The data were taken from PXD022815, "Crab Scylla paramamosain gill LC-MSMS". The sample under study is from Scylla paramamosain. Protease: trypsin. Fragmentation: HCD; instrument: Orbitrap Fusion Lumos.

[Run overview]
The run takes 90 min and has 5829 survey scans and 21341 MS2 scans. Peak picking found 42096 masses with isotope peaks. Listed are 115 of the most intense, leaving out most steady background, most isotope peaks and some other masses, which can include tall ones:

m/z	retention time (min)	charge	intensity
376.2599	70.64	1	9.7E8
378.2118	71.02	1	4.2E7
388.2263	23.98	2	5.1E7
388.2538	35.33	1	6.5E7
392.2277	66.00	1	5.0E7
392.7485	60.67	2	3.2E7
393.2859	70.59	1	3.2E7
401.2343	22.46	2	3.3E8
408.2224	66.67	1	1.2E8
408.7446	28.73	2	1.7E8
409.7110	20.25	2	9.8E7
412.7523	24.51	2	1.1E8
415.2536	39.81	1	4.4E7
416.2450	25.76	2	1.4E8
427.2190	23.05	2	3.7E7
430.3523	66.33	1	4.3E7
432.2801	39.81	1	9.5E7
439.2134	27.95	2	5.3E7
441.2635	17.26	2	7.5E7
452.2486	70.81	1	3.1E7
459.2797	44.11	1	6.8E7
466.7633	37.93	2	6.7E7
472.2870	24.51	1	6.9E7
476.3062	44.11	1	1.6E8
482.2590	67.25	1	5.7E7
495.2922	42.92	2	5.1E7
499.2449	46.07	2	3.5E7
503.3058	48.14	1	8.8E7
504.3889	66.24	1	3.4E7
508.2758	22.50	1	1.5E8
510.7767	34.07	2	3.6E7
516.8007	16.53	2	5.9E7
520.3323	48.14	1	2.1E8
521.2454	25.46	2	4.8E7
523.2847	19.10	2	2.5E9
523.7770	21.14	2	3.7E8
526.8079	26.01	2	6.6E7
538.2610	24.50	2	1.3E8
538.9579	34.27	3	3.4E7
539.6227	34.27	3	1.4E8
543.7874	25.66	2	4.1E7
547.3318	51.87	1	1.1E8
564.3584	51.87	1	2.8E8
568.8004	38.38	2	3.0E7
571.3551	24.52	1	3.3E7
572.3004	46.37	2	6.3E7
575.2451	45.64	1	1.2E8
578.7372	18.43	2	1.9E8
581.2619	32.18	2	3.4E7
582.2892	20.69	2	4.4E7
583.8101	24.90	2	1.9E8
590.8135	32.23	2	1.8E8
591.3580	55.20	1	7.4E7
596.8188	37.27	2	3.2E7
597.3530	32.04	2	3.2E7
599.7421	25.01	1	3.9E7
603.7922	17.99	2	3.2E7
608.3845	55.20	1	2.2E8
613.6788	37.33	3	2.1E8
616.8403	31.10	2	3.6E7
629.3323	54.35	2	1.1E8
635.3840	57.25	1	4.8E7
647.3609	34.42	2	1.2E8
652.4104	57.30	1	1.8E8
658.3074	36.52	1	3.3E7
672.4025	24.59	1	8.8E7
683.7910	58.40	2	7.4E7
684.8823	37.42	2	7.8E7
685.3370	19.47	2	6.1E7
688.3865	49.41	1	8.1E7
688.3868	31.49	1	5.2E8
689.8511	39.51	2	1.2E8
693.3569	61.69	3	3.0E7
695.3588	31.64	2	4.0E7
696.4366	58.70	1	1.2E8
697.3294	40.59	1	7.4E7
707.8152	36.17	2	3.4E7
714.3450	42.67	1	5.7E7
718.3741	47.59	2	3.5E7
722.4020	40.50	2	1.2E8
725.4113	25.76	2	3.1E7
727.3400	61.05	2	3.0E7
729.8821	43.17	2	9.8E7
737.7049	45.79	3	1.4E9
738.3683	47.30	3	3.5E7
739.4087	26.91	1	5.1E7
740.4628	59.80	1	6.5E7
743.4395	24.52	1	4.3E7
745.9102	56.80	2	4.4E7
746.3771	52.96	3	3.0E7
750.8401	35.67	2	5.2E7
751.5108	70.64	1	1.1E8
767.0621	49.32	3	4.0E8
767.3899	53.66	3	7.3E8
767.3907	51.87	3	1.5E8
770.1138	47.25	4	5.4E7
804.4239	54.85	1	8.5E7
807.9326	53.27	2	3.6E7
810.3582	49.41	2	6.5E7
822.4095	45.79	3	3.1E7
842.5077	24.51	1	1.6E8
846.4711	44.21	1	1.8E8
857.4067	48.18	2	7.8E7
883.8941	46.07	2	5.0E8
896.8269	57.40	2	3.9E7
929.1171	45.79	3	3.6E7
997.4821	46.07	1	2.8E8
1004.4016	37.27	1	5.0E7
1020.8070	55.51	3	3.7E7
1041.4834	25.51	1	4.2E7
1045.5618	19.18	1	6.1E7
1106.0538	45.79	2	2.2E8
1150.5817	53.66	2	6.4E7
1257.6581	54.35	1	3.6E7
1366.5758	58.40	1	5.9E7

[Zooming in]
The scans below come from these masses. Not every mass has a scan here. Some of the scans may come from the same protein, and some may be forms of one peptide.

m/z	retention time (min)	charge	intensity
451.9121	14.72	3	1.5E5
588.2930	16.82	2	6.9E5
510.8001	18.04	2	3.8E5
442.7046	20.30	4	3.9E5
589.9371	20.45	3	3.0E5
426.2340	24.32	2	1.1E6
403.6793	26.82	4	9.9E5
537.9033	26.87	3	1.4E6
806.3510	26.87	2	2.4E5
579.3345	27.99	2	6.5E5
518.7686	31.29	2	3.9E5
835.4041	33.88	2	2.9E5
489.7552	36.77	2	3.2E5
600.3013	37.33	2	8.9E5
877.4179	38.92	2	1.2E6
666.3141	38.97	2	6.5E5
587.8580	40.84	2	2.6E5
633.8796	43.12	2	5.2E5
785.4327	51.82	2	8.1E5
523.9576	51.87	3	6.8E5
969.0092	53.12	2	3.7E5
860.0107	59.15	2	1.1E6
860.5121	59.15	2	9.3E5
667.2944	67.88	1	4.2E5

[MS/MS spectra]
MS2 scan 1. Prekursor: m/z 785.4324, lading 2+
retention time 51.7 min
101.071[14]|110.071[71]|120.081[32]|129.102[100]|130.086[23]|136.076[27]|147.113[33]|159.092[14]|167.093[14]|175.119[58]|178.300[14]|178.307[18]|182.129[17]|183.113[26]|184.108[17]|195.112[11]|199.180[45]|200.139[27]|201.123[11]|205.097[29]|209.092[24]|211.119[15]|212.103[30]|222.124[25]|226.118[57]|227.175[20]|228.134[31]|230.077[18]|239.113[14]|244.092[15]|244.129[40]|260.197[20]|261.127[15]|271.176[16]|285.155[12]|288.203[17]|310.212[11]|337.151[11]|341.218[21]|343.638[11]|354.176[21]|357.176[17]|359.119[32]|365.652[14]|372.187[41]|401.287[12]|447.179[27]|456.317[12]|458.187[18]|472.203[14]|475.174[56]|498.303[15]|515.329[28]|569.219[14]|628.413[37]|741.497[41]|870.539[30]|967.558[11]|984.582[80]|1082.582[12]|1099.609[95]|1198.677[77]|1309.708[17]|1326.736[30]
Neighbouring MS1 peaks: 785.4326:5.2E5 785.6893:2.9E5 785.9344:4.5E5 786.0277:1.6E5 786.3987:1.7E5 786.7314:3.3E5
Peaks accounted for:
* 175.119 = y1
* 288.203 = y2
* 401.287 = y3
* 515.329 = y4
* 628.413 = y5
* 741.497 = y6
* 870.539 = y7
* 984.582 = y8
* 1099.609 = y9
* 1198.677 = y10
* 1326.736 = y11
* 244.129 = b2
* 372.187 = b3
* 271.176 = y2-NH3
* 498.303 = y4-NH3
* 967.558 = y8-NH3
* 1082.582 = y9-NH3
* 1309.708 = y11-NH3
* 226.118 = b2-H2O
* 354.176 = b3-H2O
* 199.180 = int(IL-CO)
* 200.139 = int(QV-CO)
* 227.175 = int(IL)
* 228.134 = int(QV)
* 230.077 = int(DN)
* 244.092 = int(NE)
* 341.218 = int(ILN)
* 357.176 = int(NEI)
* 359.119 = int(DNE)
* 458.187 = int(VDNE)
* 472.203 = int(DNEI)
* 101.071 = Q immonium
Putative peptide: DKQVDNEILNILR (very high, 99%)
Source protein: NADH dehydrogenase [ubiquinone] 1 beta subcomplex subunit 10 (O3P69_006029, A0AAW0U4H6)

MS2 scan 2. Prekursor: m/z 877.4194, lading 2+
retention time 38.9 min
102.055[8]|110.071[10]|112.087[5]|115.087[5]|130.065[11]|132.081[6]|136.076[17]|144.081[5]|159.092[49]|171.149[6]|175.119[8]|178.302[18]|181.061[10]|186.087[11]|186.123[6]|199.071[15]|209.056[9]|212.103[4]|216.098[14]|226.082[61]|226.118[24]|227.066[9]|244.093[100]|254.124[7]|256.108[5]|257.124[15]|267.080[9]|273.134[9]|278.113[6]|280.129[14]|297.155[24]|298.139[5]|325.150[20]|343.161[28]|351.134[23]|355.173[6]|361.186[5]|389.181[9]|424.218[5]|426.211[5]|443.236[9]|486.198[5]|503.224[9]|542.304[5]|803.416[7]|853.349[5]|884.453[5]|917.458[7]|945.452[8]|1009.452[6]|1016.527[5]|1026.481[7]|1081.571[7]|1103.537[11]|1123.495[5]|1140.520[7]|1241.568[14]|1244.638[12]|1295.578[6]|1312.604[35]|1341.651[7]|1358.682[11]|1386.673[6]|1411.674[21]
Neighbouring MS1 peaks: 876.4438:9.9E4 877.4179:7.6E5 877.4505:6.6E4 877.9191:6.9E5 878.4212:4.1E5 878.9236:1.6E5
Peaks accounted for:
* 1026.481 = y7
* 1140.520 = y8
* 1241.568 = y9
* 1312.604 = y10
* 1411.674 = y11
* 244.093 = b2
* 343.161 = b3
* 884.453 = b8
* 1386.673 = b12
* 853.349 = y6-NH3
* 1009.452 = y7-NH3
* 1123.495 = y8-NH3
* 1295.578 = y10-NH3
* 226.082 = b2-H2O
* 227.066 = b2-NH3
* 325.150 = b3-H2O
* 424.218 = b4-H2O
* 102.055 = a1
* 216.098 = a2
* 1358.682 = a12
* 226.118 = int(PQ)
* 278.113 = int(YN)
* 389.181 = int(PQY)
* 443.236 = int(ATNR)
* 503.224 = int(PQYN)
* 112.087 = R-NH3 immonium
* 136.076 = Y immonium
* 159.092 = W immonium
Putative peptide: ENVVATNRPQYNWY (very high, 99%)
Source protein: NADH dehydrogenase [ubiquinone] 1 beta subcomplex subunit 10 (O3P69_006029, A0AAW0U4H6)

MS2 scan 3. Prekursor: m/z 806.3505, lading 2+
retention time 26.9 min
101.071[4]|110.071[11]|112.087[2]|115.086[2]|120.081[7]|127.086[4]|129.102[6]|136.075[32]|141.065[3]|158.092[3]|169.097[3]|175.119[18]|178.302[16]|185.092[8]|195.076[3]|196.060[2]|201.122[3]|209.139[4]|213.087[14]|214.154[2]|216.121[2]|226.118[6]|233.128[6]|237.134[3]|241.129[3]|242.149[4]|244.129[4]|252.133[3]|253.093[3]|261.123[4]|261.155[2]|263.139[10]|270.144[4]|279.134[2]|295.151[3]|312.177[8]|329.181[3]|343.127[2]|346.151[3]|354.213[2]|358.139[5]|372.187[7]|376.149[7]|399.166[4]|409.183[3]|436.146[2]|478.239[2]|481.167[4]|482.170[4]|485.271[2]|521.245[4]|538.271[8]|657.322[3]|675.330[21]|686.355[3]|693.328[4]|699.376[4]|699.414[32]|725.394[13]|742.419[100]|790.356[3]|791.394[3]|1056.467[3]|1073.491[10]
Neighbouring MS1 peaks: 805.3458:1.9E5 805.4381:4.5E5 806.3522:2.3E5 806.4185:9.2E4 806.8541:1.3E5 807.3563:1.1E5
Peaks accounted for:
* 175.119 = y1
* 312.177 = y2
* 538.271 = y4
* 675.330 = y5
* 790.356 = y6
* 1073.491 = y8
* 213.087 = b2
* 376.149 = b3
* 158.092 = y1-NH3
* 295.151 = y2-NH3
* 521.245 = y4-NH3
* 657.322 = y5-H2O
* 1056.467 = y8-NH3
* 195.076 = b2-H2O
* 358.139 = b3-H2O
* 185.092 = a2
* 399.166 = int(PWD)
* 110.071 = H immonium
* 112.087 = R-NH3 immonium
* 136.075 = Y immonium
Putative peptide: DPYYPWDHPEHR (very high, 99%)
Source protein: NADH dehydrogenase [ubiquinone] 1 beta subcomplex subunit 8, mitochondrial (O3P69_003126, A0AAW0UKL9)

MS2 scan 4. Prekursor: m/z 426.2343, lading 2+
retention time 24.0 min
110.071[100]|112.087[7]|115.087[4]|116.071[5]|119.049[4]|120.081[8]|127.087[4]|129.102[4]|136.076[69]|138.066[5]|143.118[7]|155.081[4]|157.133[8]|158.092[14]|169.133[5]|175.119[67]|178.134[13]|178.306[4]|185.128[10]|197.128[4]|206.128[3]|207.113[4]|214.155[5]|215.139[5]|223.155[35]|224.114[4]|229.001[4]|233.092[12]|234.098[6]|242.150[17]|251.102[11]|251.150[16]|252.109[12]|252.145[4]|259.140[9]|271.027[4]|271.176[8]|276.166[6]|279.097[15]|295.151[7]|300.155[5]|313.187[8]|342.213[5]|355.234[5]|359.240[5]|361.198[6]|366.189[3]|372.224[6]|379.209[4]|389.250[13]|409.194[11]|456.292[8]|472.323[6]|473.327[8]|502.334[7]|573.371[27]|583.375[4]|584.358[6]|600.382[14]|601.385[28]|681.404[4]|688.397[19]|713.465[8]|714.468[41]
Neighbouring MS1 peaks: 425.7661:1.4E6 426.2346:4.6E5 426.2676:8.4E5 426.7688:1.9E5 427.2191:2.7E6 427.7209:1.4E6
Peaks accounted for:
* 175.119 = y1
* 276.166 = y2
* 389.250 = y3
* 502.334 = y4
* 573.371 = y5
* 688.397 = y6
* 279.097 = b2
* 158.092 = y1-NH3
* 259.140 = y2-NH3
* 372.224 = y3-NH3
* 251.102 = a2
* 300.155 = int(DAI)
* 112.087 = R-NH3 immonium
* 136.076 = Y immonium
Putative peptide: YDAILTR (very high, 99%)
Source protein: Uncharacterized protein (O3P69_006015, A0AAW0U7Z2)

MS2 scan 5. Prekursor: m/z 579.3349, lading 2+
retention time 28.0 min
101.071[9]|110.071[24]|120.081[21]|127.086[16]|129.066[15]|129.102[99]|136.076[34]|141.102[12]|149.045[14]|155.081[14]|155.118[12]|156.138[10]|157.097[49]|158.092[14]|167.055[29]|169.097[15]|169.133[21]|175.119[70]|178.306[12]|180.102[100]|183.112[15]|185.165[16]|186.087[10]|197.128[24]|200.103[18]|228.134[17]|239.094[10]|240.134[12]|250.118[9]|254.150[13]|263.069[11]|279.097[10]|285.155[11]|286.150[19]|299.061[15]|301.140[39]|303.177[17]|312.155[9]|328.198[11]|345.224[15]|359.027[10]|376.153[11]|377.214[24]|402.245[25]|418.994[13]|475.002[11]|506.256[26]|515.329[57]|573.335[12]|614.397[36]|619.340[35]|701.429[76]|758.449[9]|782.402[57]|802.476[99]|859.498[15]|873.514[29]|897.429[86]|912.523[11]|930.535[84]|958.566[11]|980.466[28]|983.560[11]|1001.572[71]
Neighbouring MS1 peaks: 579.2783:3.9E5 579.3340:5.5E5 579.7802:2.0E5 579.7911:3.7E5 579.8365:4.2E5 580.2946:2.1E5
Peaks accounted for:
* 175.119 = y1
* 303.177 = y2
* 402.245 = y3
* 515.329 = y4
* 614.397 = y5
* 701.429 = y6
* 802.476 = y7
* 873.514 = y8
* 930.535 = y9
* 1001.572 = y10
* 157.097 = b2
* 228.134 = b3
* 285.155 = b4
* 158.092 = y1-NH3
* 286.150 = y2-NH3
* 912.523 = y9-H2O
* 129.102 = a2
* 129.066 = int(AG)
* 200.103 = int(AGA)
* 101.071 = Q immonium
Putative peptide: GVAGATSVLVQR (very high, 99%)
Source protein: V-type proton ATPase subunit H (O3P69_010404, A0AAW0TSM3)

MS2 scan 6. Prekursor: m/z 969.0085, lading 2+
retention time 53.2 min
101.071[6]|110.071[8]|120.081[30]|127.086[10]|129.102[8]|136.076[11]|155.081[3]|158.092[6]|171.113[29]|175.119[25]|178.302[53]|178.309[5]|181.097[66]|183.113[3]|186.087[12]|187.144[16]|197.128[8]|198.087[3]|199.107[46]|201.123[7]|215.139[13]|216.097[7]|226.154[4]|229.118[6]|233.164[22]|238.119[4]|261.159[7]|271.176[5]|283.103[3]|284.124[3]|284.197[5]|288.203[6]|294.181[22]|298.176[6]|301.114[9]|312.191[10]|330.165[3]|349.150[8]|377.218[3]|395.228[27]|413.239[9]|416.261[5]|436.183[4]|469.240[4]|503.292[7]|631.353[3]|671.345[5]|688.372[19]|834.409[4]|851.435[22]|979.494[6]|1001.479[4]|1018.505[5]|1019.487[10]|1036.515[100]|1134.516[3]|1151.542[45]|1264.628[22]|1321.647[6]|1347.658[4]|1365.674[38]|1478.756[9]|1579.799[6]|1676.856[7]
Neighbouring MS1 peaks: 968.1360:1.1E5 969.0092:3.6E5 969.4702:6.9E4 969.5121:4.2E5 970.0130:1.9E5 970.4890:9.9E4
Peaks accounted for:
* 175.119 = y1
* 288.203 = y2
* 416.261 = y3
* 503.292 = y4
* 631.353 = y5
* 688.372 = y6
* 851.435 = y7
* 979.494 = y8
* 1036.515 = y9
* 1151.542 = y10
* 1264.628 = y11
* 1365.674 = y12
* 1478.756 = y13
* 1579.799 = y14
* 1676.856 = y15
* 261.159 = b2
* 158.092 = y1-NH3
* 271.176 = y2-NH3
* 671.345 = y6-NH3
* 834.409 = y7-NH3
* 1018.505 = y9-H2O
* 1019.487 = y9-NH3
* 1134.516 = y10-NH3
* 1347.658 = y12-H2O
* 233.164 = a2
* 171.113 = int(PT-CO)
* 181.097 = int(PT-H2O)
* 186.087 = int(GQ)
* 187.144 = int(TI-CO)
* 197.128 = int(TI-H2O)
* 198.087 = int(QS-H2O)
* 199.107 = int(PT)
* 201.123 = int(ID-CO)
* 215.139 = int(TI)
* 216.097 = int(QS)
* 229.118 = int(ID)
* 294.181 = int(IPT-H2O)
* 301.114 = int(DGQ)
* 312.191 = int(IPT)
* 330.165 = int(TID)
* 349.150 = int(GQY)
* 413.239 = int(PTIT)
* 436.183 = int(YGQS)
* 101.071 = Q immonium
* 120.081 = F immonium
* 136.076 = Y immonium
Putative peptide: FIPTITIDGQYGQSQLR (very high, 99%)
Source protein: DUF547 domain-containing protein (O3P69_009283, A0AAW0TBQ3)

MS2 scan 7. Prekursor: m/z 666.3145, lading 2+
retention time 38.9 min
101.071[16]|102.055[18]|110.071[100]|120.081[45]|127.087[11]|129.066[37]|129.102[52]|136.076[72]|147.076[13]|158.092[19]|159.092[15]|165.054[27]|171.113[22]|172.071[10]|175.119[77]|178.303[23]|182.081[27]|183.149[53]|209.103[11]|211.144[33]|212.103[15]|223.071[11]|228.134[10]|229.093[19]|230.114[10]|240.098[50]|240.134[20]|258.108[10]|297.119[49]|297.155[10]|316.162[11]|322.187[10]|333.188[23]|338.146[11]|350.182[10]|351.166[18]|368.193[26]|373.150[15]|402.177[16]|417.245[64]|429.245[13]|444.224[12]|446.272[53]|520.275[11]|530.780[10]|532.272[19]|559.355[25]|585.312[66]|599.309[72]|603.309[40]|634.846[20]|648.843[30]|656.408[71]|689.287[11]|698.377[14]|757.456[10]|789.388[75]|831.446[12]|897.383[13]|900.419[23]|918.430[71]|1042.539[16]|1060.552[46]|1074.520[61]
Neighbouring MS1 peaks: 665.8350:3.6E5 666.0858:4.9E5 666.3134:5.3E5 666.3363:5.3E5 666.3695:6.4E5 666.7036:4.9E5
Peaks accounted for:
* 175.119 = y1
* 417.245 = y3
* 532.272 = y4
* 603.309 = y5
* 789.388 = y6
* 918.430 = y7
* 1074.520 = y9
* 258.108 = b2
* 158.092 = y1-NH3
* 900.419 = y7-H2O
* 240.098 = b2-H2O
* 297.119 = b3-H2O
* 102.055 = a1
* 230.114 = a2
* 373.150 = int(WAD)
* 101.071 = Q immonium
* 159.092 = W immonium
Putative peptide: EQGVEWADLER (very high, 99%)
Source protein: DUF547 domain-containing protein (O3P69_009283, A0AAW0TBQ3)

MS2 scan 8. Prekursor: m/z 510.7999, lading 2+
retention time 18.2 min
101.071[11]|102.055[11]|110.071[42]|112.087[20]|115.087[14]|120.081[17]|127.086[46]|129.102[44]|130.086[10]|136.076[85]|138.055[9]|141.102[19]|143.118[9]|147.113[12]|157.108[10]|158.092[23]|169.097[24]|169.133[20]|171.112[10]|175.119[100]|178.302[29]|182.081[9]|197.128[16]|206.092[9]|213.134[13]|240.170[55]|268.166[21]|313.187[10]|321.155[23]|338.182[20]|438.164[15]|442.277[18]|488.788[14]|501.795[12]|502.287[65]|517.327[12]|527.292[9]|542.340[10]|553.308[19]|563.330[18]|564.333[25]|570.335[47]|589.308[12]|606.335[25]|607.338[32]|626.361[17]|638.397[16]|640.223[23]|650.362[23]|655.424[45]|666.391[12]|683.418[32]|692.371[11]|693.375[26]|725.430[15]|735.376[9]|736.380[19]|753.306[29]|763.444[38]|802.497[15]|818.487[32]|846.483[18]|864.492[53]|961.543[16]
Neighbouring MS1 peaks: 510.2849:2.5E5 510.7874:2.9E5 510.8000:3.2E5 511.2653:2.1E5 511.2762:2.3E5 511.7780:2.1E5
Peaks accounted for:
* 175.119 = y1
* 338.182 = y2
* 650.362 = y5
* 763.444 = y6
* 864.492 = y7
* 442.277 = b4
* 570.335 = b5
* 683.418 = b6
* 846.483 = b7
* 157.108 = y1-H2O
* 158.092 = y1-NH3
* 321.155 = y2-NH3
* 553.308 = b5-NH3
* 666.391 = b6-NH3
* 542.340 = a5
* 655.424 = a6
* 818.487 = a7
* 501.795 = prec-H2O²⁺
* 502.287 = prec-NH3²⁺
* 313.187 = int(LAQ)
* 101.071 = Q immonium
* 112.087 = R-NH3 immonium
* 136.076 = Y immonium
Putative peptide: RTLAQLYR (very high, 99%)
Source protein: Uncharacterized protein (O3P69_016653, A0AAW0SYN6)

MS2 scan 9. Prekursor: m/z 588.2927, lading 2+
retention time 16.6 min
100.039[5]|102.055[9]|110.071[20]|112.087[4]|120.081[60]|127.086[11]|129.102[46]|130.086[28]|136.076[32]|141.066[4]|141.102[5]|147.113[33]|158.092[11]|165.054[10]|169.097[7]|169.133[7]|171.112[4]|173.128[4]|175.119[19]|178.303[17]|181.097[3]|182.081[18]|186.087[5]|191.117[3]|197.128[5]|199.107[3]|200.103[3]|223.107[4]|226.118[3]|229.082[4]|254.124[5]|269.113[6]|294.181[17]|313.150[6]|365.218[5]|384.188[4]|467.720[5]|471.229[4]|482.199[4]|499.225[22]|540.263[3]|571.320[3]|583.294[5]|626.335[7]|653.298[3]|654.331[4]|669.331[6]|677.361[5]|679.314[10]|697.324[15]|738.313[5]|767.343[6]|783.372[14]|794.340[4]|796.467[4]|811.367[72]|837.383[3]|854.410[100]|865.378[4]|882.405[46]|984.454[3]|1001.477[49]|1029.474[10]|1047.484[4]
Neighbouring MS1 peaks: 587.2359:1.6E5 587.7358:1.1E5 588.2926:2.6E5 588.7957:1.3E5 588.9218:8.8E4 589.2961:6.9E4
Peaks accounted for:
* 147.113 = y1
* 294.181 = y2
* 365.218 = y3
* 677.361 = y6
* 100.039 = b1
* 229.082 = b2
* 499.225 = b4
* 697.324 = b6
* 811.367 = b7
* 882.405 = b8
* 1029.474 = b9
* 129.102 = y1-H2O
* 130.086 = y1-NH3
* 482.199 = b4-NH3
* 679.314 = b6-H2O
* 794.340 = b7-NH3
* 865.378 = b8-NH3
* 471.229 = a4
* 669.331 = a6
* 783.372 = a7
* 854.410 = a8
* 1001.477 = a9
* 158.092 = int(NA-CO)
* 171.112 = int(PT-CO)
* 181.097 = int(PT-H2O)
* 186.087 = int(NA)
* 199.107 = int(PT)
* 313.150 = int(PTN)
* 384.188 = int(PTNA)
* 102.055 = E immonium
* 112.087 = R-NH3 immonium
* 120.081 = F immonium
Putative peptide: (ac)-GENRPTNAFK (very high, 99%)
Source protein: NADH dehydrogenase [ubiquinone] 1 beta subcomplex subunit 10 (O3P69_006029, A0AAW0U4H6)

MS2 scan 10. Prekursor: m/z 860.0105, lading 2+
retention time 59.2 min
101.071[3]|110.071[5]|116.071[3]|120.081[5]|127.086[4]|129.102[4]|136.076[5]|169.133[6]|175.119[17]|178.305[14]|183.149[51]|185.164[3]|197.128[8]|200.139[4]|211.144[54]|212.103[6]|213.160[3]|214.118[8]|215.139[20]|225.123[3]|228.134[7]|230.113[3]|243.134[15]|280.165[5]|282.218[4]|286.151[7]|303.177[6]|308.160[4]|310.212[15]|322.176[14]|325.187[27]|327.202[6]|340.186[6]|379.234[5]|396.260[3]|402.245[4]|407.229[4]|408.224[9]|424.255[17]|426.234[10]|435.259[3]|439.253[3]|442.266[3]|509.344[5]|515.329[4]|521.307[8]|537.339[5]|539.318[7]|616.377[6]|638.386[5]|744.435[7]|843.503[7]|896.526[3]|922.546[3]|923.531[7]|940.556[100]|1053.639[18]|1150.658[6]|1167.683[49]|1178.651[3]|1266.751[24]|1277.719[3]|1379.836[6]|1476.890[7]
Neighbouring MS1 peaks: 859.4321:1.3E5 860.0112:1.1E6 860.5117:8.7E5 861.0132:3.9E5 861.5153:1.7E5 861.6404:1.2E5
Peaks accounted for:
* 175.119 = y1
* 303.177 = y2
* 402.245 = y3
* 515.329 = y4
* 616.377 = y5
* 744.435 = y6
* 843.503 = y7
* 940.556 = y8
* 1053.639 = y9
* 1167.683 = y10
* 1266.751 = y11
* 1379.836 = y12
* 1476.890 = y13
* 243.134 = b2
* 340.186 = b3
* 286.151 = y2-NH3
* 922.546 = y8-H2O
* 923.531 = y8-NH3
* 1150.658 = y10-NH3
* 225.123 = b2-H2O
* 322.176 = b3-H2O
* 435.259 = b4-H2O
* 215.139 = a2
* 169.133 = int(PV-CO)
* 183.149 = int(LP-CO)
* 185.164 = int(LV-CO)
* 197.128 = int(PV)
* 200.139 = int(NL-CO)
* 211.144 = int(LP)
* 212.103 = int(QT-H2O)
* 213.160 = int(LV)
* 214.118 = int(VN)
* 228.134 = int(NL)
* 230.113 = int(QT)
* 310.212 = int(PLV)
* 325.187 = int(NLP)
* 327.202 = int(LVN)
* 424.255 = int(PLVN)
* 426.234 = int(PVQT)
* 442.266 = int(VQTL)
* 537.339 = int(PLVNL)
* 539.318 = int(PVQTL)
* 638.386 = int(PVQTLV)
* 101.071 = Q immonium
Putative peptide: ELPLVNLPVQTLVQR (very high, 99%)
Source protein: Uncharacterized protein (O3P69_006015, A0AAW0U7Z2)

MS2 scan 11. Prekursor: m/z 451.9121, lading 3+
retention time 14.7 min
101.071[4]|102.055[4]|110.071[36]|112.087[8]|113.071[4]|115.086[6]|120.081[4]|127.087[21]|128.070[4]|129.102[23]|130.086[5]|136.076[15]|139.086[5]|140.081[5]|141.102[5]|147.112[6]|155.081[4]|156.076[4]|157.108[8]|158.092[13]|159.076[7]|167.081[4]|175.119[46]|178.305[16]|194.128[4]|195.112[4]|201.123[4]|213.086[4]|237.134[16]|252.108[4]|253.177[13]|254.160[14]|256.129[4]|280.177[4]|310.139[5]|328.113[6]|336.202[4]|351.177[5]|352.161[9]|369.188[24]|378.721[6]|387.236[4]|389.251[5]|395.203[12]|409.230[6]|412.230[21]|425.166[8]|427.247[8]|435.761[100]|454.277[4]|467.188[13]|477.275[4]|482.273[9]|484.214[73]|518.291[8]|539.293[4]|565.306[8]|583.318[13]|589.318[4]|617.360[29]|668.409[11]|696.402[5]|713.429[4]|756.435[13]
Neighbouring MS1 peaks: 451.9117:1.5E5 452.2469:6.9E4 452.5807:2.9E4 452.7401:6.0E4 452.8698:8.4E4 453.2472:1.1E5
Peaks accounted for:
* 175.119 = y1
* 389.251 = y3
* 518.291 = y4
* 617.360 = y5
* 387.236 = y6²⁺
* 435.761 = y7²⁺
* 254.160 = b2
* 369.188 = b3
* 484.214 = b4
* 157.108 = y1-H2O
* 158.092 = y1-NH3
* 756.435 = y6-NH3
* 378.721 = y6-NH3²⁺
* 427.247 = y7-NH3²⁺
* 237.134 = b2-NH3
* 351.177 = b3-H2O
* 352.161 = b3-NH3
* 467.188 = b4-NH3
* 213.086 = int(PD)
* 328.113 = int(PDD)
* 425.166 = int(PDDP)
* 482.273 = int(PRVE)
* 583.318 = int(PRVET)
* 696.402 = int(PRVETI)
* 102.055 = E immonium
* 112.087 = R-NH3 immonium
Putative peptide: RPDDPRVETIR (very high, 99%)
Source protein: Uncharacterized protein (O3P69_016653, A0AAW0SYN6)

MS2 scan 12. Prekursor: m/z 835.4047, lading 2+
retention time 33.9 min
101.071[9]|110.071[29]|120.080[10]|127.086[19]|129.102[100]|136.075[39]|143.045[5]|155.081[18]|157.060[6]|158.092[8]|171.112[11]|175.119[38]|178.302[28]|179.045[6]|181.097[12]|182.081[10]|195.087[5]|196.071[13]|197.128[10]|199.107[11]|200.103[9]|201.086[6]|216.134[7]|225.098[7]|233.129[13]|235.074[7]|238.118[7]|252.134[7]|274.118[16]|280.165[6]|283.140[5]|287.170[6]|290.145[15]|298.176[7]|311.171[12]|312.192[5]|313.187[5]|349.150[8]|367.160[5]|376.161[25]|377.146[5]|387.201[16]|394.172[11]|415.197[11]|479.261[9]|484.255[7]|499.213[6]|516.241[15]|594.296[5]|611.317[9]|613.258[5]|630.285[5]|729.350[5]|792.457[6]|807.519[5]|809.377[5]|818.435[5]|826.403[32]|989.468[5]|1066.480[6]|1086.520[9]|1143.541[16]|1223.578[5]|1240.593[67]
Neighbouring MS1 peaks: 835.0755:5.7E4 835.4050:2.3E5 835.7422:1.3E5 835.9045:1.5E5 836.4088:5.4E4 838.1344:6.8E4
Peaks accounted for:
* 175.119 = y1
* 290.145 = y2
* 516.241 = y4
* 630.285 = y5
* 729.350 = y6
* 826.403 = y7
* 989.468 = y8
* 1086.520 = y9
* 1143.541 = y10
* 1240.593 = y11
* 158.092 = y1-NH3
* 499.213 = y4-NH3
* 613.258 = y5-NH3
* 809.377 = y7-NH3
* 1223.578 = y11-NH3
* 274.118 = a2
* 252.134 = int(PGP)
* 311.171 = int(PVN)
* 415.197 = int(PGPY)
* 611.317 = int(PGPYPV)
* 136.075 = Y immonium
Putative peptide: DWKPGPYPVNPEDR (very high, 99%)
Source protein: NADH dehydrogenase [ubiquinone] 1 beta subcomplex subunit 8, mitochondrial (O3P69_003126, A0AAW0UKL9)

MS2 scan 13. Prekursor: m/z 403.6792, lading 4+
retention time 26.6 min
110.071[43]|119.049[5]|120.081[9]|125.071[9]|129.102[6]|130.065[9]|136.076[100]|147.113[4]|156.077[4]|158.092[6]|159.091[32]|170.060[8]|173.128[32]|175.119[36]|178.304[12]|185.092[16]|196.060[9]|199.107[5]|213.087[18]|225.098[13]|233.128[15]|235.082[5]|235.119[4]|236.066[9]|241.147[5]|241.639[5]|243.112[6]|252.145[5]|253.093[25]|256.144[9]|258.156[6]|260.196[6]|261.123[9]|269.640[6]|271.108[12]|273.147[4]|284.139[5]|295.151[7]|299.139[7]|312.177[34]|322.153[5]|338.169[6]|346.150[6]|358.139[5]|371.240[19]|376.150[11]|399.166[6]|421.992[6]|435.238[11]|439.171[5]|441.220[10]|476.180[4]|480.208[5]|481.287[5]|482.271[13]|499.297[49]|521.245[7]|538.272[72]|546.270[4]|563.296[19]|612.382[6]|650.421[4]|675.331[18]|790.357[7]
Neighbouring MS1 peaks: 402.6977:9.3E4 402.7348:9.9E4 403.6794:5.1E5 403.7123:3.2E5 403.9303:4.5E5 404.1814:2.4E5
The same neutral mass as scan 3, in a different charge state and at about the same time. Shared peaks include that scan's b2, b3, y1, y2, y4, y5 and y6.
Peaks accounted for:
* 175.119 = y1
* 312.177 = y2
* 441.220 = y3
* 538.272 = y4
* 269.640 = y4²⁺
* 675.331 = y5
* 338.169 = y5²⁺
* 790.357 = y6
* 213.087 = b2
* 376.150 = b3
* 158.092 = y1-NH3
* 295.151 = y2-NH3
* 521.245 = y4-NH3
* 261.123 = y4-NH3²⁺
* 480.208 = y7-NH3²⁺
* 358.139 = b3-H2O
* 185.092 = a2
* 225.098 = int(DH-CO)
* 235.119 = int(HP)
* 253.093 = int(DH)
* 256.144 = int(PW-CO)
* 284.139 = int(PW)
* 399.166 = int(PWD)
* 439.171 = int(WDH)
* 110.071 = H immonium
* 136.076 = Y immonium
* 159.091 = W immonium
Putative peptide: DPYYPWDHPEHR (very high, 99%)
Source protein: NADH dehydrogenase [ubiquinone] 1 beta subcomplex subunit 8, mitochondrial (O3P69_003126, A0AAW0UKL9)

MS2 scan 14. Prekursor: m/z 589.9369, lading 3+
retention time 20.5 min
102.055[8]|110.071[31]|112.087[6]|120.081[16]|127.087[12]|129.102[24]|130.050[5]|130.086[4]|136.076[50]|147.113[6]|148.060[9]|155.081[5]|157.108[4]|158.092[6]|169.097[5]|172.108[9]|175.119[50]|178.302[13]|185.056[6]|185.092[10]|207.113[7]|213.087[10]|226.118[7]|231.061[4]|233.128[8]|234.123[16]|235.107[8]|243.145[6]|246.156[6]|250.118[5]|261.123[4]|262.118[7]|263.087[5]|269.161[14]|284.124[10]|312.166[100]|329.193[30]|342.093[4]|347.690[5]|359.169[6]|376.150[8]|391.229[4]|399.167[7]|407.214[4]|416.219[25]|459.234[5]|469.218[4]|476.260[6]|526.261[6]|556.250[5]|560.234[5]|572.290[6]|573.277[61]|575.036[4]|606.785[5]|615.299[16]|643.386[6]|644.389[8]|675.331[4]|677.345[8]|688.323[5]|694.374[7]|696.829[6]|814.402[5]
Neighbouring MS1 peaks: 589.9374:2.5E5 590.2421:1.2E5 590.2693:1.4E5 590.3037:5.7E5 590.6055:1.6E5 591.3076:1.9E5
Compared with scan 13, the neutral mass is about 156.10 Da heavier. The peaks in common include that scan's b2, b3 and y1. Shifted by that mass, divided by the ion's charge: that scan's y4 to 694.374 (y5 here), y4²⁺ to 347.690 (y5²⁺ here), y5²⁺ to 416.219 (y6²⁺ here).
Peaks accounted for:
* 175.119 = y1
* 694.374 = y5
* 347.690 = y5²⁺
* 416.219 = y6²⁺
* 615.299 = y9²⁺
* 696.829 = y10²⁺
* 213.087 = b2
* 376.150 = b3
* 157.108 = y1-H2O
* 158.092 = y1-NH3
* 677.345 = y5-NH3
* 814.402 = y6-NH3
* 407.214 = y6-H2O²⁺
* 606.785 = y9-NH3²⁺
* 688.323 = y10-NH3²⁺
* 185.092 = a2
* 399.167 = int(PWD)
* 102.055 = E immonium
* 110.071 = H immonium
* 112.087 = R-NH3 immonium
* 136.076 = Y immonium
Putative peptide: DPYYPWDHPEHRR (very high, 99%)
Source protein: NADH dehydrogenase [ubiquinone] 1 beta subcomplex subunit 8, mitochondrial (O3P69_003126, A0AAW0UKL9)

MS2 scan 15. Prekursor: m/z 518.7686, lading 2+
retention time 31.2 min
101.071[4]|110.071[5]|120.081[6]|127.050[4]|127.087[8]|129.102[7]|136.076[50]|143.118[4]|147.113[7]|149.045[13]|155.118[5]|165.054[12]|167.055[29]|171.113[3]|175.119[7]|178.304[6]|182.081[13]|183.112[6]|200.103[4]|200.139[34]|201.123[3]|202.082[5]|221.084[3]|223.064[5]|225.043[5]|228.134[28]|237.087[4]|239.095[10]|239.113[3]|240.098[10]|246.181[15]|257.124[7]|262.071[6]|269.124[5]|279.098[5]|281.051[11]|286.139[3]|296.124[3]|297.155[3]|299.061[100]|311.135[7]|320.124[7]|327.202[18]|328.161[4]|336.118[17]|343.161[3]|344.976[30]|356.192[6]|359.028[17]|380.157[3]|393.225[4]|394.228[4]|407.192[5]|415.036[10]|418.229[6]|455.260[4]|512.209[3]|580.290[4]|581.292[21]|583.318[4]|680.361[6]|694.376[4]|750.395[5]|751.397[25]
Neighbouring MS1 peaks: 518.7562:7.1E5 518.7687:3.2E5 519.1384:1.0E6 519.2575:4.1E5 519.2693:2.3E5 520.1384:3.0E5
Peaks accounted for:
* 147.113 = y1
* 246.181 = y2
* 418.229 = y4
* 581.292 = y5
* 694.376 = y6
* 751.397 = y7
* 286.139 = b3
* 343.161 = b4
* 129.102 = y1-H2O
* 336.118 = int(YGD)
* 136.076 = Y immonium
Putative peptide: GDLGIYGDVK (very high, 99%)
Source protein: NADH dehydrogenase [ubiquinone] 1 beta subcomplex subunit 10 (O3P69_006029, A0AAW0U4H6)

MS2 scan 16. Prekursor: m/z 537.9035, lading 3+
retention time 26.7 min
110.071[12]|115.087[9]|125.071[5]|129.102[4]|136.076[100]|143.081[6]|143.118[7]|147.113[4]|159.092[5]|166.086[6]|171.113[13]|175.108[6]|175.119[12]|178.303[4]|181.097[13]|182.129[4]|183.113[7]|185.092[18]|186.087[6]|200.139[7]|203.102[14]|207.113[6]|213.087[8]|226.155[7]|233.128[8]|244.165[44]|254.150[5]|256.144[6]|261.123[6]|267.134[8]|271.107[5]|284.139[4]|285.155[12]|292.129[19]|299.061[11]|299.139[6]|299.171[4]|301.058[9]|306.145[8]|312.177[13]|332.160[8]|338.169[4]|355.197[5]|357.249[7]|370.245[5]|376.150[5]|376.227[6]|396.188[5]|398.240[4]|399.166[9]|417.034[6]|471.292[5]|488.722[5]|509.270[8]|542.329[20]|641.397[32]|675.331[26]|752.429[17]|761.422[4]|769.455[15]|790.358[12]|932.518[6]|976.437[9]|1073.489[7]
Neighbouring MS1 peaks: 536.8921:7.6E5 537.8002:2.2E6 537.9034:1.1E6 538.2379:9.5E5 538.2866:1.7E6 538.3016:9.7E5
The same neutral mass as scan 13, at another charge and at about the same time. Recurring here: that scan's b2, b3, y1, y2, y5, y5²⁺ and y6.
Peaks accounted for:
* 175.119 = y1
* 312.177 = y2
* 675.331 = y5
* 338.169 = y5²⁺
* 790.358 = y6
* 976.437 = y7
* 488.722 = y7²⁺
* 1073.489 = y8
* 213.087 = b2
* 376.150 = b3
* 261.123 = y4-NH3²⁺
* 185.092 = a2
* 399.166 = int(PWD)
* 110.071 = H immonium
* 136.076 = Y immonium
* 159.092 = W immonium
Putative peptide: DPYYPWDHPEHR (very high, 99%)
Source protein: NADH dehydrogenase [ubiquinone] 1 beta subcomplex subunit 8, mitochondrial (O3P69_003126, A0AAW0UKL9)

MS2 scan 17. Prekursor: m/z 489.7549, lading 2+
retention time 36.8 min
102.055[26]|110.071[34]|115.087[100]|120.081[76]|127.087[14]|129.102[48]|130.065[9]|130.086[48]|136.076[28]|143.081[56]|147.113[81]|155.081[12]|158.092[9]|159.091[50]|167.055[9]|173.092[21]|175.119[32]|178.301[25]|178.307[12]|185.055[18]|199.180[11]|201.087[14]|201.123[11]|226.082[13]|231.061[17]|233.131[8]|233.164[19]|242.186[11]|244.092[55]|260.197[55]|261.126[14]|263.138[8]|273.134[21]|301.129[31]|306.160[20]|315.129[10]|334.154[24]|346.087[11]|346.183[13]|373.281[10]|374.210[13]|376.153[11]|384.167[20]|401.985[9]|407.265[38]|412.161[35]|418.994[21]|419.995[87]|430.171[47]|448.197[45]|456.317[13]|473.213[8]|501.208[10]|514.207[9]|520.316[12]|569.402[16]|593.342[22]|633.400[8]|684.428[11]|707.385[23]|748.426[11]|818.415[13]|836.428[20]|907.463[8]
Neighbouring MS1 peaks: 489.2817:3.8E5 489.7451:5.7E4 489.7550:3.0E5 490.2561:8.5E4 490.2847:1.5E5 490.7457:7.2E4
Peaks accounted for:
* 147.113 = y1
* 260.197 = y2
* 407.265 = y3
* 593.342 = y4
* 707.385 = y5
* 836.428 = y6
* 907.463 = y7
* 143.081 = b2
* 129.102 = y1-H2O
* 130.086 = y1-NH3
* 242.186 = y2-H2O
* 818.415 = y6-H2O
* 115.087 = a2
* 315.129 = int(AEN)
* 412.161 = int(ENW-H2O)
* 430.171 = int(ENW)
* 448.197 = int(NWF)
* 501.208 = int(AENW)
* 102.055 = E immonium
* 120.081 = F immonium
* 159.091 = W immonium
Putative peptide: AAENWFIK (very high, 99%)
Source protein: NADH dehydrogenase [ubiquinone] 1 beta subcomplex subunit 10 (O3P69_006029, A0AAW0U4H6)

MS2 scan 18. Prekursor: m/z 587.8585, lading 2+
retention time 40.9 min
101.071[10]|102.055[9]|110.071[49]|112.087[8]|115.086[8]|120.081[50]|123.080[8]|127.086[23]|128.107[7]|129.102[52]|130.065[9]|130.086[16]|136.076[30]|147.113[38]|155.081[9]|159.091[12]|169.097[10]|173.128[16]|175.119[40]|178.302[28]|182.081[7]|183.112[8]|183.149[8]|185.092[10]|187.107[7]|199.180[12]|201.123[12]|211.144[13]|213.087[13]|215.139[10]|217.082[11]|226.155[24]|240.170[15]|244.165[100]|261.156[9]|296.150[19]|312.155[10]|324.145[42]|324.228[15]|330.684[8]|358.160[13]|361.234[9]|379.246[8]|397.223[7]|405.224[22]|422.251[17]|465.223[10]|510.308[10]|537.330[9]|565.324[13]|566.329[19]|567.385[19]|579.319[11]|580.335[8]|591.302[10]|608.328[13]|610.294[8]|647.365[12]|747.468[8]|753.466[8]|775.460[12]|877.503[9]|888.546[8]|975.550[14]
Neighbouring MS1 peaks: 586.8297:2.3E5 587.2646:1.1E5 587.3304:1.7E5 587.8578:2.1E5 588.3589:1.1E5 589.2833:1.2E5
Peaks accounted for:
* 147.113 = y1
* 244.165 = y2
* 567.385 = y5
* 753.466 = y6
* 422.251 = b3
* 608.328 = b4
* 129.102 = y1-H2O
* 130.086 = y1-NH3
* 226.155 = y2-H2O
* 405.224 = b3-NH3
* 591.302 = b4-NH3
* 580.335 = a4
* 324.228 = int(PLL)
* 397.223 = int(WPL)
* 510.308 = int(WPLL)
* 110.071 = H immonium
* 159.091 = W immonium
Putative peptide: K(carb)IHWPLLPK (high, 90%)
Source protein: NADH dehydrogenase [ubiquinone] 1 beta subcomplex subunit 8, mitochondrial (O3P69_003126, A0AAW0UKL9)

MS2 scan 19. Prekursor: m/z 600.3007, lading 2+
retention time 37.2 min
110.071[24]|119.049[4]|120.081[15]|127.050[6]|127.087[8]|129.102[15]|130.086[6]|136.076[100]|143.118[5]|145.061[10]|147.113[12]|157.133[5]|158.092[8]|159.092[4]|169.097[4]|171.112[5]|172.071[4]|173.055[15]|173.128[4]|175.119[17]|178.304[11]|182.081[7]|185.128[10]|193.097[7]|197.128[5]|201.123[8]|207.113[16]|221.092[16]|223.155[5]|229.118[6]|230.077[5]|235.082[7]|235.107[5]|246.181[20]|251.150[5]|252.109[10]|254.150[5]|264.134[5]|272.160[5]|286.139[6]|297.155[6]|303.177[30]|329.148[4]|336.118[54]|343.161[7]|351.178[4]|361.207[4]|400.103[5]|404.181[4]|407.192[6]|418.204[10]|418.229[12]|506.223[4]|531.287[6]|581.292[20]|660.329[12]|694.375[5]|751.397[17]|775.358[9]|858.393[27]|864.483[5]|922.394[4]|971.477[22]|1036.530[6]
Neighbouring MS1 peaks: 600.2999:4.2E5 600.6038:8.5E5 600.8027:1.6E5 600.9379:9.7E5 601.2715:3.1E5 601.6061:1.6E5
Compared with scan 15, this peptide measures about 163.06 Da heavier. The peaks in common include scan 15's y1, y2, y4, y5, y6 and y7. Shifted by that mass: that scan's b4 to 506.223 (b5 here).
Peaks accounted for:
* 147.113 = y1
* 246.181 = y2
* 361.207 = y3
* 418.229 = y4
* 581.292 = y5
* 694.375 = y6
* 751.397 = y7
* 864.483 = y8
* 1036.530 = y10
* 221.092 = b2
* 336.118 = b3
* 506.223 = b5
* 129.102 = y1-H2O
* 130.086 = y1-NH3
* 193.097 = a2
* 286.139 = int(GDL)
* 343.161 = int(GDLG)
* 136.076 = Y immonium
Putative peptide: YGDLGIYGDVK (very high, 99%)
Source protein: NADH dehydrogenase [ubiquinone] 1 beta subcomplex subunit 10 (O3P69_006029, A0AAW0U4H6)

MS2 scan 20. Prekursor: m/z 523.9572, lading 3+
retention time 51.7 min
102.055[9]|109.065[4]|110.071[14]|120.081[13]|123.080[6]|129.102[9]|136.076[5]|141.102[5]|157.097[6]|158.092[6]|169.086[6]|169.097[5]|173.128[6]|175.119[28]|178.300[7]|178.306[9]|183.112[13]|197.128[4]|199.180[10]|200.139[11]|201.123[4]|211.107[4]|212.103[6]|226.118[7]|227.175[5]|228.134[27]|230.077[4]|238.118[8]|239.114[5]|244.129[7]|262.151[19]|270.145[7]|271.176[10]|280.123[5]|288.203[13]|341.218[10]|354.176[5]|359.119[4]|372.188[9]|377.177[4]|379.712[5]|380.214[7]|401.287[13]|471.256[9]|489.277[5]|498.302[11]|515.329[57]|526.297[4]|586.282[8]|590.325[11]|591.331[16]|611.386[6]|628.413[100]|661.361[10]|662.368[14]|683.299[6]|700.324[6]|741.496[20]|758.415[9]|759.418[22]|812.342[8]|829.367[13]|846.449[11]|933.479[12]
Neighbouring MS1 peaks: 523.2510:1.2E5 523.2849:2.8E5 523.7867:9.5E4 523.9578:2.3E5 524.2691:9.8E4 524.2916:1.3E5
Same neutral mass as scan 1, in a different charge state and at about the same time. Shared peaks include that scan's b2, b3, y1, y2, y3, y4, y5 and y6.
Peaks accounted for:
* 175.119 = y1
* 288.203 = y2
* 401.287 = y3
* 515.329 = y4
* 628.413 = y5
* 741.496 = y6
* 244.129 = b2
* 372.188 = b3
* 471.256 = b4
* 586.282 = b5
* 700.324 = b6
* 829.367 = b7
* 158.092 = y1-NH3
* 271.176 = y2-NH3
* 498.302 = y4-NH3
* 611.386 = y5-NH3
* 591.331 = y10-NH3²⁺
* 226.118 = b2-H2O
* 354.176 = b3-H2O
* 683.299 = b6-NH3
* 812.342 = b7-NH3
* 199.180 = int(IL-CO)
* 200.139 = int(QV-CO)
* 227.175 = int(IL)
* 228.134 = int(QV)
* 230.077 = int(DN)
* 341.218 = int(ILN)
* 359.119 = int(DNE)
* 102.055 = E immonium
Putative peptide: DKQVDNEILNILR (very high, 99%)
Source protein: NADH dehydrogenase [ubiquinone] 1 beta subcomplex subunit 10 (O3P69_006029, A0AAW0U4H6)

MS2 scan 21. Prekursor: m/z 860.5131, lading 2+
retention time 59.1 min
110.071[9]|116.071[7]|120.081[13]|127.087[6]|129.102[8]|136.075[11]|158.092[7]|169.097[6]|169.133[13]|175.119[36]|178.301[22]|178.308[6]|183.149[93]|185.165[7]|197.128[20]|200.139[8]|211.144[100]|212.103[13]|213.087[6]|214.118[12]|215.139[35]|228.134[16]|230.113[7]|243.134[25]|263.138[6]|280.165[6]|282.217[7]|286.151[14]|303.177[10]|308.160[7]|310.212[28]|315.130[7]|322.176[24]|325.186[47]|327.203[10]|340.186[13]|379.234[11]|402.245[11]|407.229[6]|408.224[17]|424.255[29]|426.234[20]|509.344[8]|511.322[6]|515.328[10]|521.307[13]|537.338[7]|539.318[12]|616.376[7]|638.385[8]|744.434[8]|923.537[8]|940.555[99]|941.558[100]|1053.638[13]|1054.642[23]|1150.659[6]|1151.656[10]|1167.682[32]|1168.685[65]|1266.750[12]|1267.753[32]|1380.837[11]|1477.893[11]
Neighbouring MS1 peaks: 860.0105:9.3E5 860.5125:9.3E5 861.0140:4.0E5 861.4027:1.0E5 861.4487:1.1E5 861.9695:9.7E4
Peaks accounted for:
* 175.119 = y1
* 303.177 = y2
* 402.245 = y3
* 515.328 = y4
* 616.376 = y5
* 744.434 = y6
* 940.555 = y8
* 1053.638 = y9
* 1167.682 = y10
* 1266.750 = y11
* 243.134 = b2
* 340.186 = b3
* 158.092 = y1-NH3
* 286.151 = y2-NH3
* 923.537 = y8-NH3
* 1150.659 = y10-NH3
* 322.176 = b3-H2O
* 215.139 = a2
* 310.212 = int(PLV)
* 325.186 = int(NLP)
* 327.203 = int(LVN)
* 424.255 = int(PLVN)
* 426.234 = int(PVQT)
* 537.338 = int(PLVNL)
* 539.318 = int(PVQTL)
* 638.385 = int(PVQTLV)
* 941.558 = y8 M+1
* 1054.642 = y9 M+1
* 1151.656 = y10-NH3 M+1
* 1168.685 = y10 M+1
* 1267.753 = y11 M+1
Putative peptide: ELPLVNLPVQTLVQR isolated at M+1 (very high, 99%)
Source protein: Uncharacterized protein (O3P69_006015, A0AAW0U7Z2)

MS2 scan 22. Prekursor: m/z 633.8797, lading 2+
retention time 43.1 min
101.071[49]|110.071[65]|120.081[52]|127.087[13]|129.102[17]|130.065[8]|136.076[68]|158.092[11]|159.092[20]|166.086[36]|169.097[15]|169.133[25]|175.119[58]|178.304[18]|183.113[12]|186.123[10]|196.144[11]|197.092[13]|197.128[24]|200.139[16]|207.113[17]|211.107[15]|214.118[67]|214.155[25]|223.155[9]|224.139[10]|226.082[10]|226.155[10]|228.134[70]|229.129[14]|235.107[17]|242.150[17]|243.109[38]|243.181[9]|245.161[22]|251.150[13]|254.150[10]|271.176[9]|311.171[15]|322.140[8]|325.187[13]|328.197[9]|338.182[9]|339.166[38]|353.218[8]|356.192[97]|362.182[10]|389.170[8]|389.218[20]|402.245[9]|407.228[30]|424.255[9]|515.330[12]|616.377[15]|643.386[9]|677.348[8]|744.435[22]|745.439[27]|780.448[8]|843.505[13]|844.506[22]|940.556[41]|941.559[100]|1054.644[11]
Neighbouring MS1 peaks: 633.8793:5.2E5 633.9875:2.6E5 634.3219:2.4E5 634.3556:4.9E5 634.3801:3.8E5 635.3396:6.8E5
Against scan 10, this peptide measures about 452.26 Da lighter. Recurring here: that scan's y1, y3, y4, y5, y6, y7 and y8.
Peaks accounted for:
* 175.119 = y1
* 402.245 = y3
* 515.330 = y4
* 616.377 = y5
* 744.435 = y6
* 843.505 = y7
* 940.556 = y8
* 214.118 = b2
* 424.255 = b4
* 158.092 = y1-NH3
* 197.092 = b2-NH3
* 407.228 = b4-NH3
* 186.123 = a2
* 325.187 = int(NLP)
* 101.071 = Q immonium
Putative peptide: VNLPVQTLVQR (very high, 99%)
Source protein: Uncharacterized protein (O3P69_006015, A0AAW0U7Z2)

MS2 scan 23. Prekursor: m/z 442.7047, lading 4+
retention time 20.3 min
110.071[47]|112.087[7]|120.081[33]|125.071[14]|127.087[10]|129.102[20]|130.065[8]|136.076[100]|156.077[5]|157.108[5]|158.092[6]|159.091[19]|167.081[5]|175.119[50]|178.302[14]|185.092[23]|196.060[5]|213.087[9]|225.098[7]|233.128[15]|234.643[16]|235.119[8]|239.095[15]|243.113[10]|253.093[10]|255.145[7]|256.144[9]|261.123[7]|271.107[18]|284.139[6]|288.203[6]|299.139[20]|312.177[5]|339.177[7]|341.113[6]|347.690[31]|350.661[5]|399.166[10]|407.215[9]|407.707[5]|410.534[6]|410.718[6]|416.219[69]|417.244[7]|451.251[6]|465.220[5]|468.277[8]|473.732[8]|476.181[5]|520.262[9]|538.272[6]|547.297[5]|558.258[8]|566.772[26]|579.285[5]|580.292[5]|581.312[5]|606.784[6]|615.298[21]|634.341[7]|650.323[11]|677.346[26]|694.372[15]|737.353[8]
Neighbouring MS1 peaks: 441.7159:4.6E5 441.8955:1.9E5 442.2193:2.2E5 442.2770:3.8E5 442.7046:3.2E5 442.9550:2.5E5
The same neutral mass as scan 14, at another charge and at about the same time. The peaks in common include scan 14's b2, y1, y5, y5²⁺, y6²⁺ and y9²⁺.
Peaks accounted for:
* 175.119 = y1
* 468.277 = y3
* 234.643 = y3²⁺
* 694.372 = y5
* 347.690 = y5²⁺
* 416.219 = y6²⁺
* 473.732 = y7²⁺
* 566.772 = y8²⁺
* 615.298 = y9²⁺
* 410.534 = y9³⁺
* 213.087 = b2
* 157.108 = y1-H2O
* 158.092 = y1-NH3
* 451.251 = y3-NH3
* 580.292 = y4-NH3
* 677.346 = y5-NH3
* 339.177 = y5-NH3²⁺
* 407.215 = y6-H2O²⁺
* 407.707 = y6-NH3²⁺
* 465.220 = y7-NH3²⁺
* 558.258 = y8-NH3²⁺
* 606.784 = y9-NH3²⁺
* 185.092 = a2
* 225.098 = int(DH-CO)
* 233.128 = int(PY-CO)
* 235.119 = int(HP)
* 253.093 = int(DH)
* 256.144 = int(PW-CO)
* 261.123 = int(PY)
* 284.139 = int(PW)
* 399.166 = int(PWD)
* 520.262 = int(PEHR)
* 110.071 = H immonium
* 112.087 = R-NH3 immonium
* 136.076 = Y immonium
* 159.091 = W immonium
Putative peptide: DPYYPWDHPEHRR (very high, 99%)
Source protein: NADH dehydrogenase [ubiquinone] 1 beta subcomplex subunit 8, mitochondrial (O3P69_003126, A0AAW0UKL9)

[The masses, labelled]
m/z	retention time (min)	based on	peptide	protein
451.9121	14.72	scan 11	RPDDPRVETIR	Uncharacterized protein (A0AAW0SYN6)
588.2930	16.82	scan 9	(ac)-GENRPTNAFK	NADH dehydrogenase [ubiquinone] 1 beta subcomplex subunit 10 (A0AAW0U4H6)
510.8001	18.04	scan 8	RTLAQLYR	Uncharacterized protein (A0AAW0SYN6)
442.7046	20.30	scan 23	DPYYPWDHPEHRR	NADH dehydrogenase [ubiquinone] 1 beta subcomplex subunit 8, mitochondrial (A0AAW0UKL9)
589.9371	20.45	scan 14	DPYYPWDHPEHRR	NADH dehydrogenase [ubiquinone] 1 beta subcomplex subunit 8, mitochondrial (A0AAW0UKL9)
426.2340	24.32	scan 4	YDAILTR	Uncharacterized protein (A0AAW0U7Z2)
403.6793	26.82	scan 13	DPYYPWDHPEHR	NADH dehydrogenase [ubiquinone] 1 beta subcomplex subunit 8, mitochondrial (A0AAW0UKL9)
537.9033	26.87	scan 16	DPYYPWDHPEHR	NADH dehydrogenase [ubiquinone] 1 beta subcomplex subunit 8, mitochondrial (A0AAW0UKL9)
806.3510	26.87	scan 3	DPYYPWDHPEHR	NADH dehydrogenase [ubiquinone] 1 beta subcomplex subunit 8, mitochondrial (A0AAW0UKL9)
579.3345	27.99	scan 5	GVAGATSVLVQR	V-type proton ATPase subunit H (A0AAW0TSM3)
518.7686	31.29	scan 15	GDLGIYGDVK	NADH dehydrogenase [ubiquinone] 1 beta subcomplex subunit 10 (A0AAW0U4H6)
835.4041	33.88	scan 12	DWKPGPYPVNPEDR	NADH dehydrogenase [ubiquinone] 1 beta subcomplex subunit 8, mitochondrial (A0AAW0UKL9)
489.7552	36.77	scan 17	AAENWFIK	NADH dehydrogenase [ubiquinone] 1 beta subcomplex subunit 10 (A0AAW0U4H6)
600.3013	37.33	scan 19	YGDLGIYGDVK	NADH dehydrogenase [ubiquinone] 1 beta subcomplex subunit 10 (A0AAW0U4H6)
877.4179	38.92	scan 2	ENVVATNRPQYNWY	NADH dehydrogenase [ubiquinone] 1 beta subcomplex subunit 10 (A0AAW0U4H6)
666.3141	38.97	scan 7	EQGVEWADLER	DUF547 domain-containing protein (A0AAW0TBQ3)
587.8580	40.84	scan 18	K(carb)IHWPLLPK	NADH dehydrogenase [ubiquinone] 1 beta subcomplex subunit 8, mitochondrial (A0AAW0UKL9)
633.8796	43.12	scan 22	VNLPVQTLVQR	Uncharacterized protein (A0AAW0U7Z2)
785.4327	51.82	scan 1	DKQVDNEILNILR	NADH dehydrogenase [ubiquinone] 1 beta subcomplex subunit 10 (A0AAW0U4H6)
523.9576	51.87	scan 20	DKQVDNEILNILR	NADH dehydrogenase [ubiquinone] 1 beta subcomplex subunit 10 (A0AAW0U4H6)
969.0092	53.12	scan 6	FIPTITIDGQYGQSQLR	DUF547 domain-containing protein (A0AAW0TBQ3)
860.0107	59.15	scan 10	ELPLVNLPVQTLVQR	Uncharacterized protein (A0AAW0U7Z2)
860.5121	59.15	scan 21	ELPLVNLPVQTLVQR isolated at M+1	Uncharacterized protein (A0AAW0U7Z2)
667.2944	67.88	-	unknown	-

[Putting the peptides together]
- Scans 1, 2, 9, 15, 17, 19 and 20: 6 peptides of NADH dehydrogenase [ubiquinone] 1 beta subcomplex subunit 10 (O3P69_006029, A0AAW0U4H6). These scans cover residues 2-11, 30-43, 74-86 and 114-132 of its 160 residues.
- Scans 3, 12, 13, 14, 16, 18 and 23: 4 peptides of NADH dehydrogenase [ubiquinone] 1 beta subcomplex subunit 8, mitochondrial (O3P69_003126, A0AAW0UKL9). These scans cover residues 32-45, 84-96 and 149-157 of its 173 residues.
- Scans 4, 10, 21 and 22: 3 peptides of Uncharacterized protein (O3P69_006015, A0AAW0U7Z2). These scans cover residues 34-48 and 122-128 of its 129 residues.
- Scans 6 and 7: 2 peptides of DUF547 domain-containing protein (O3P69_009283, A0AAW0TBQ3). These scans cover residues 467-477 and 504-520 of its 543 residues.
- Scans 8 and 11: 2 peptides of Uncharacterized protein (O3P69_016653, A0AAW0SYN6). These scans cover residues 8-15 and 63-73 of its 74 residues.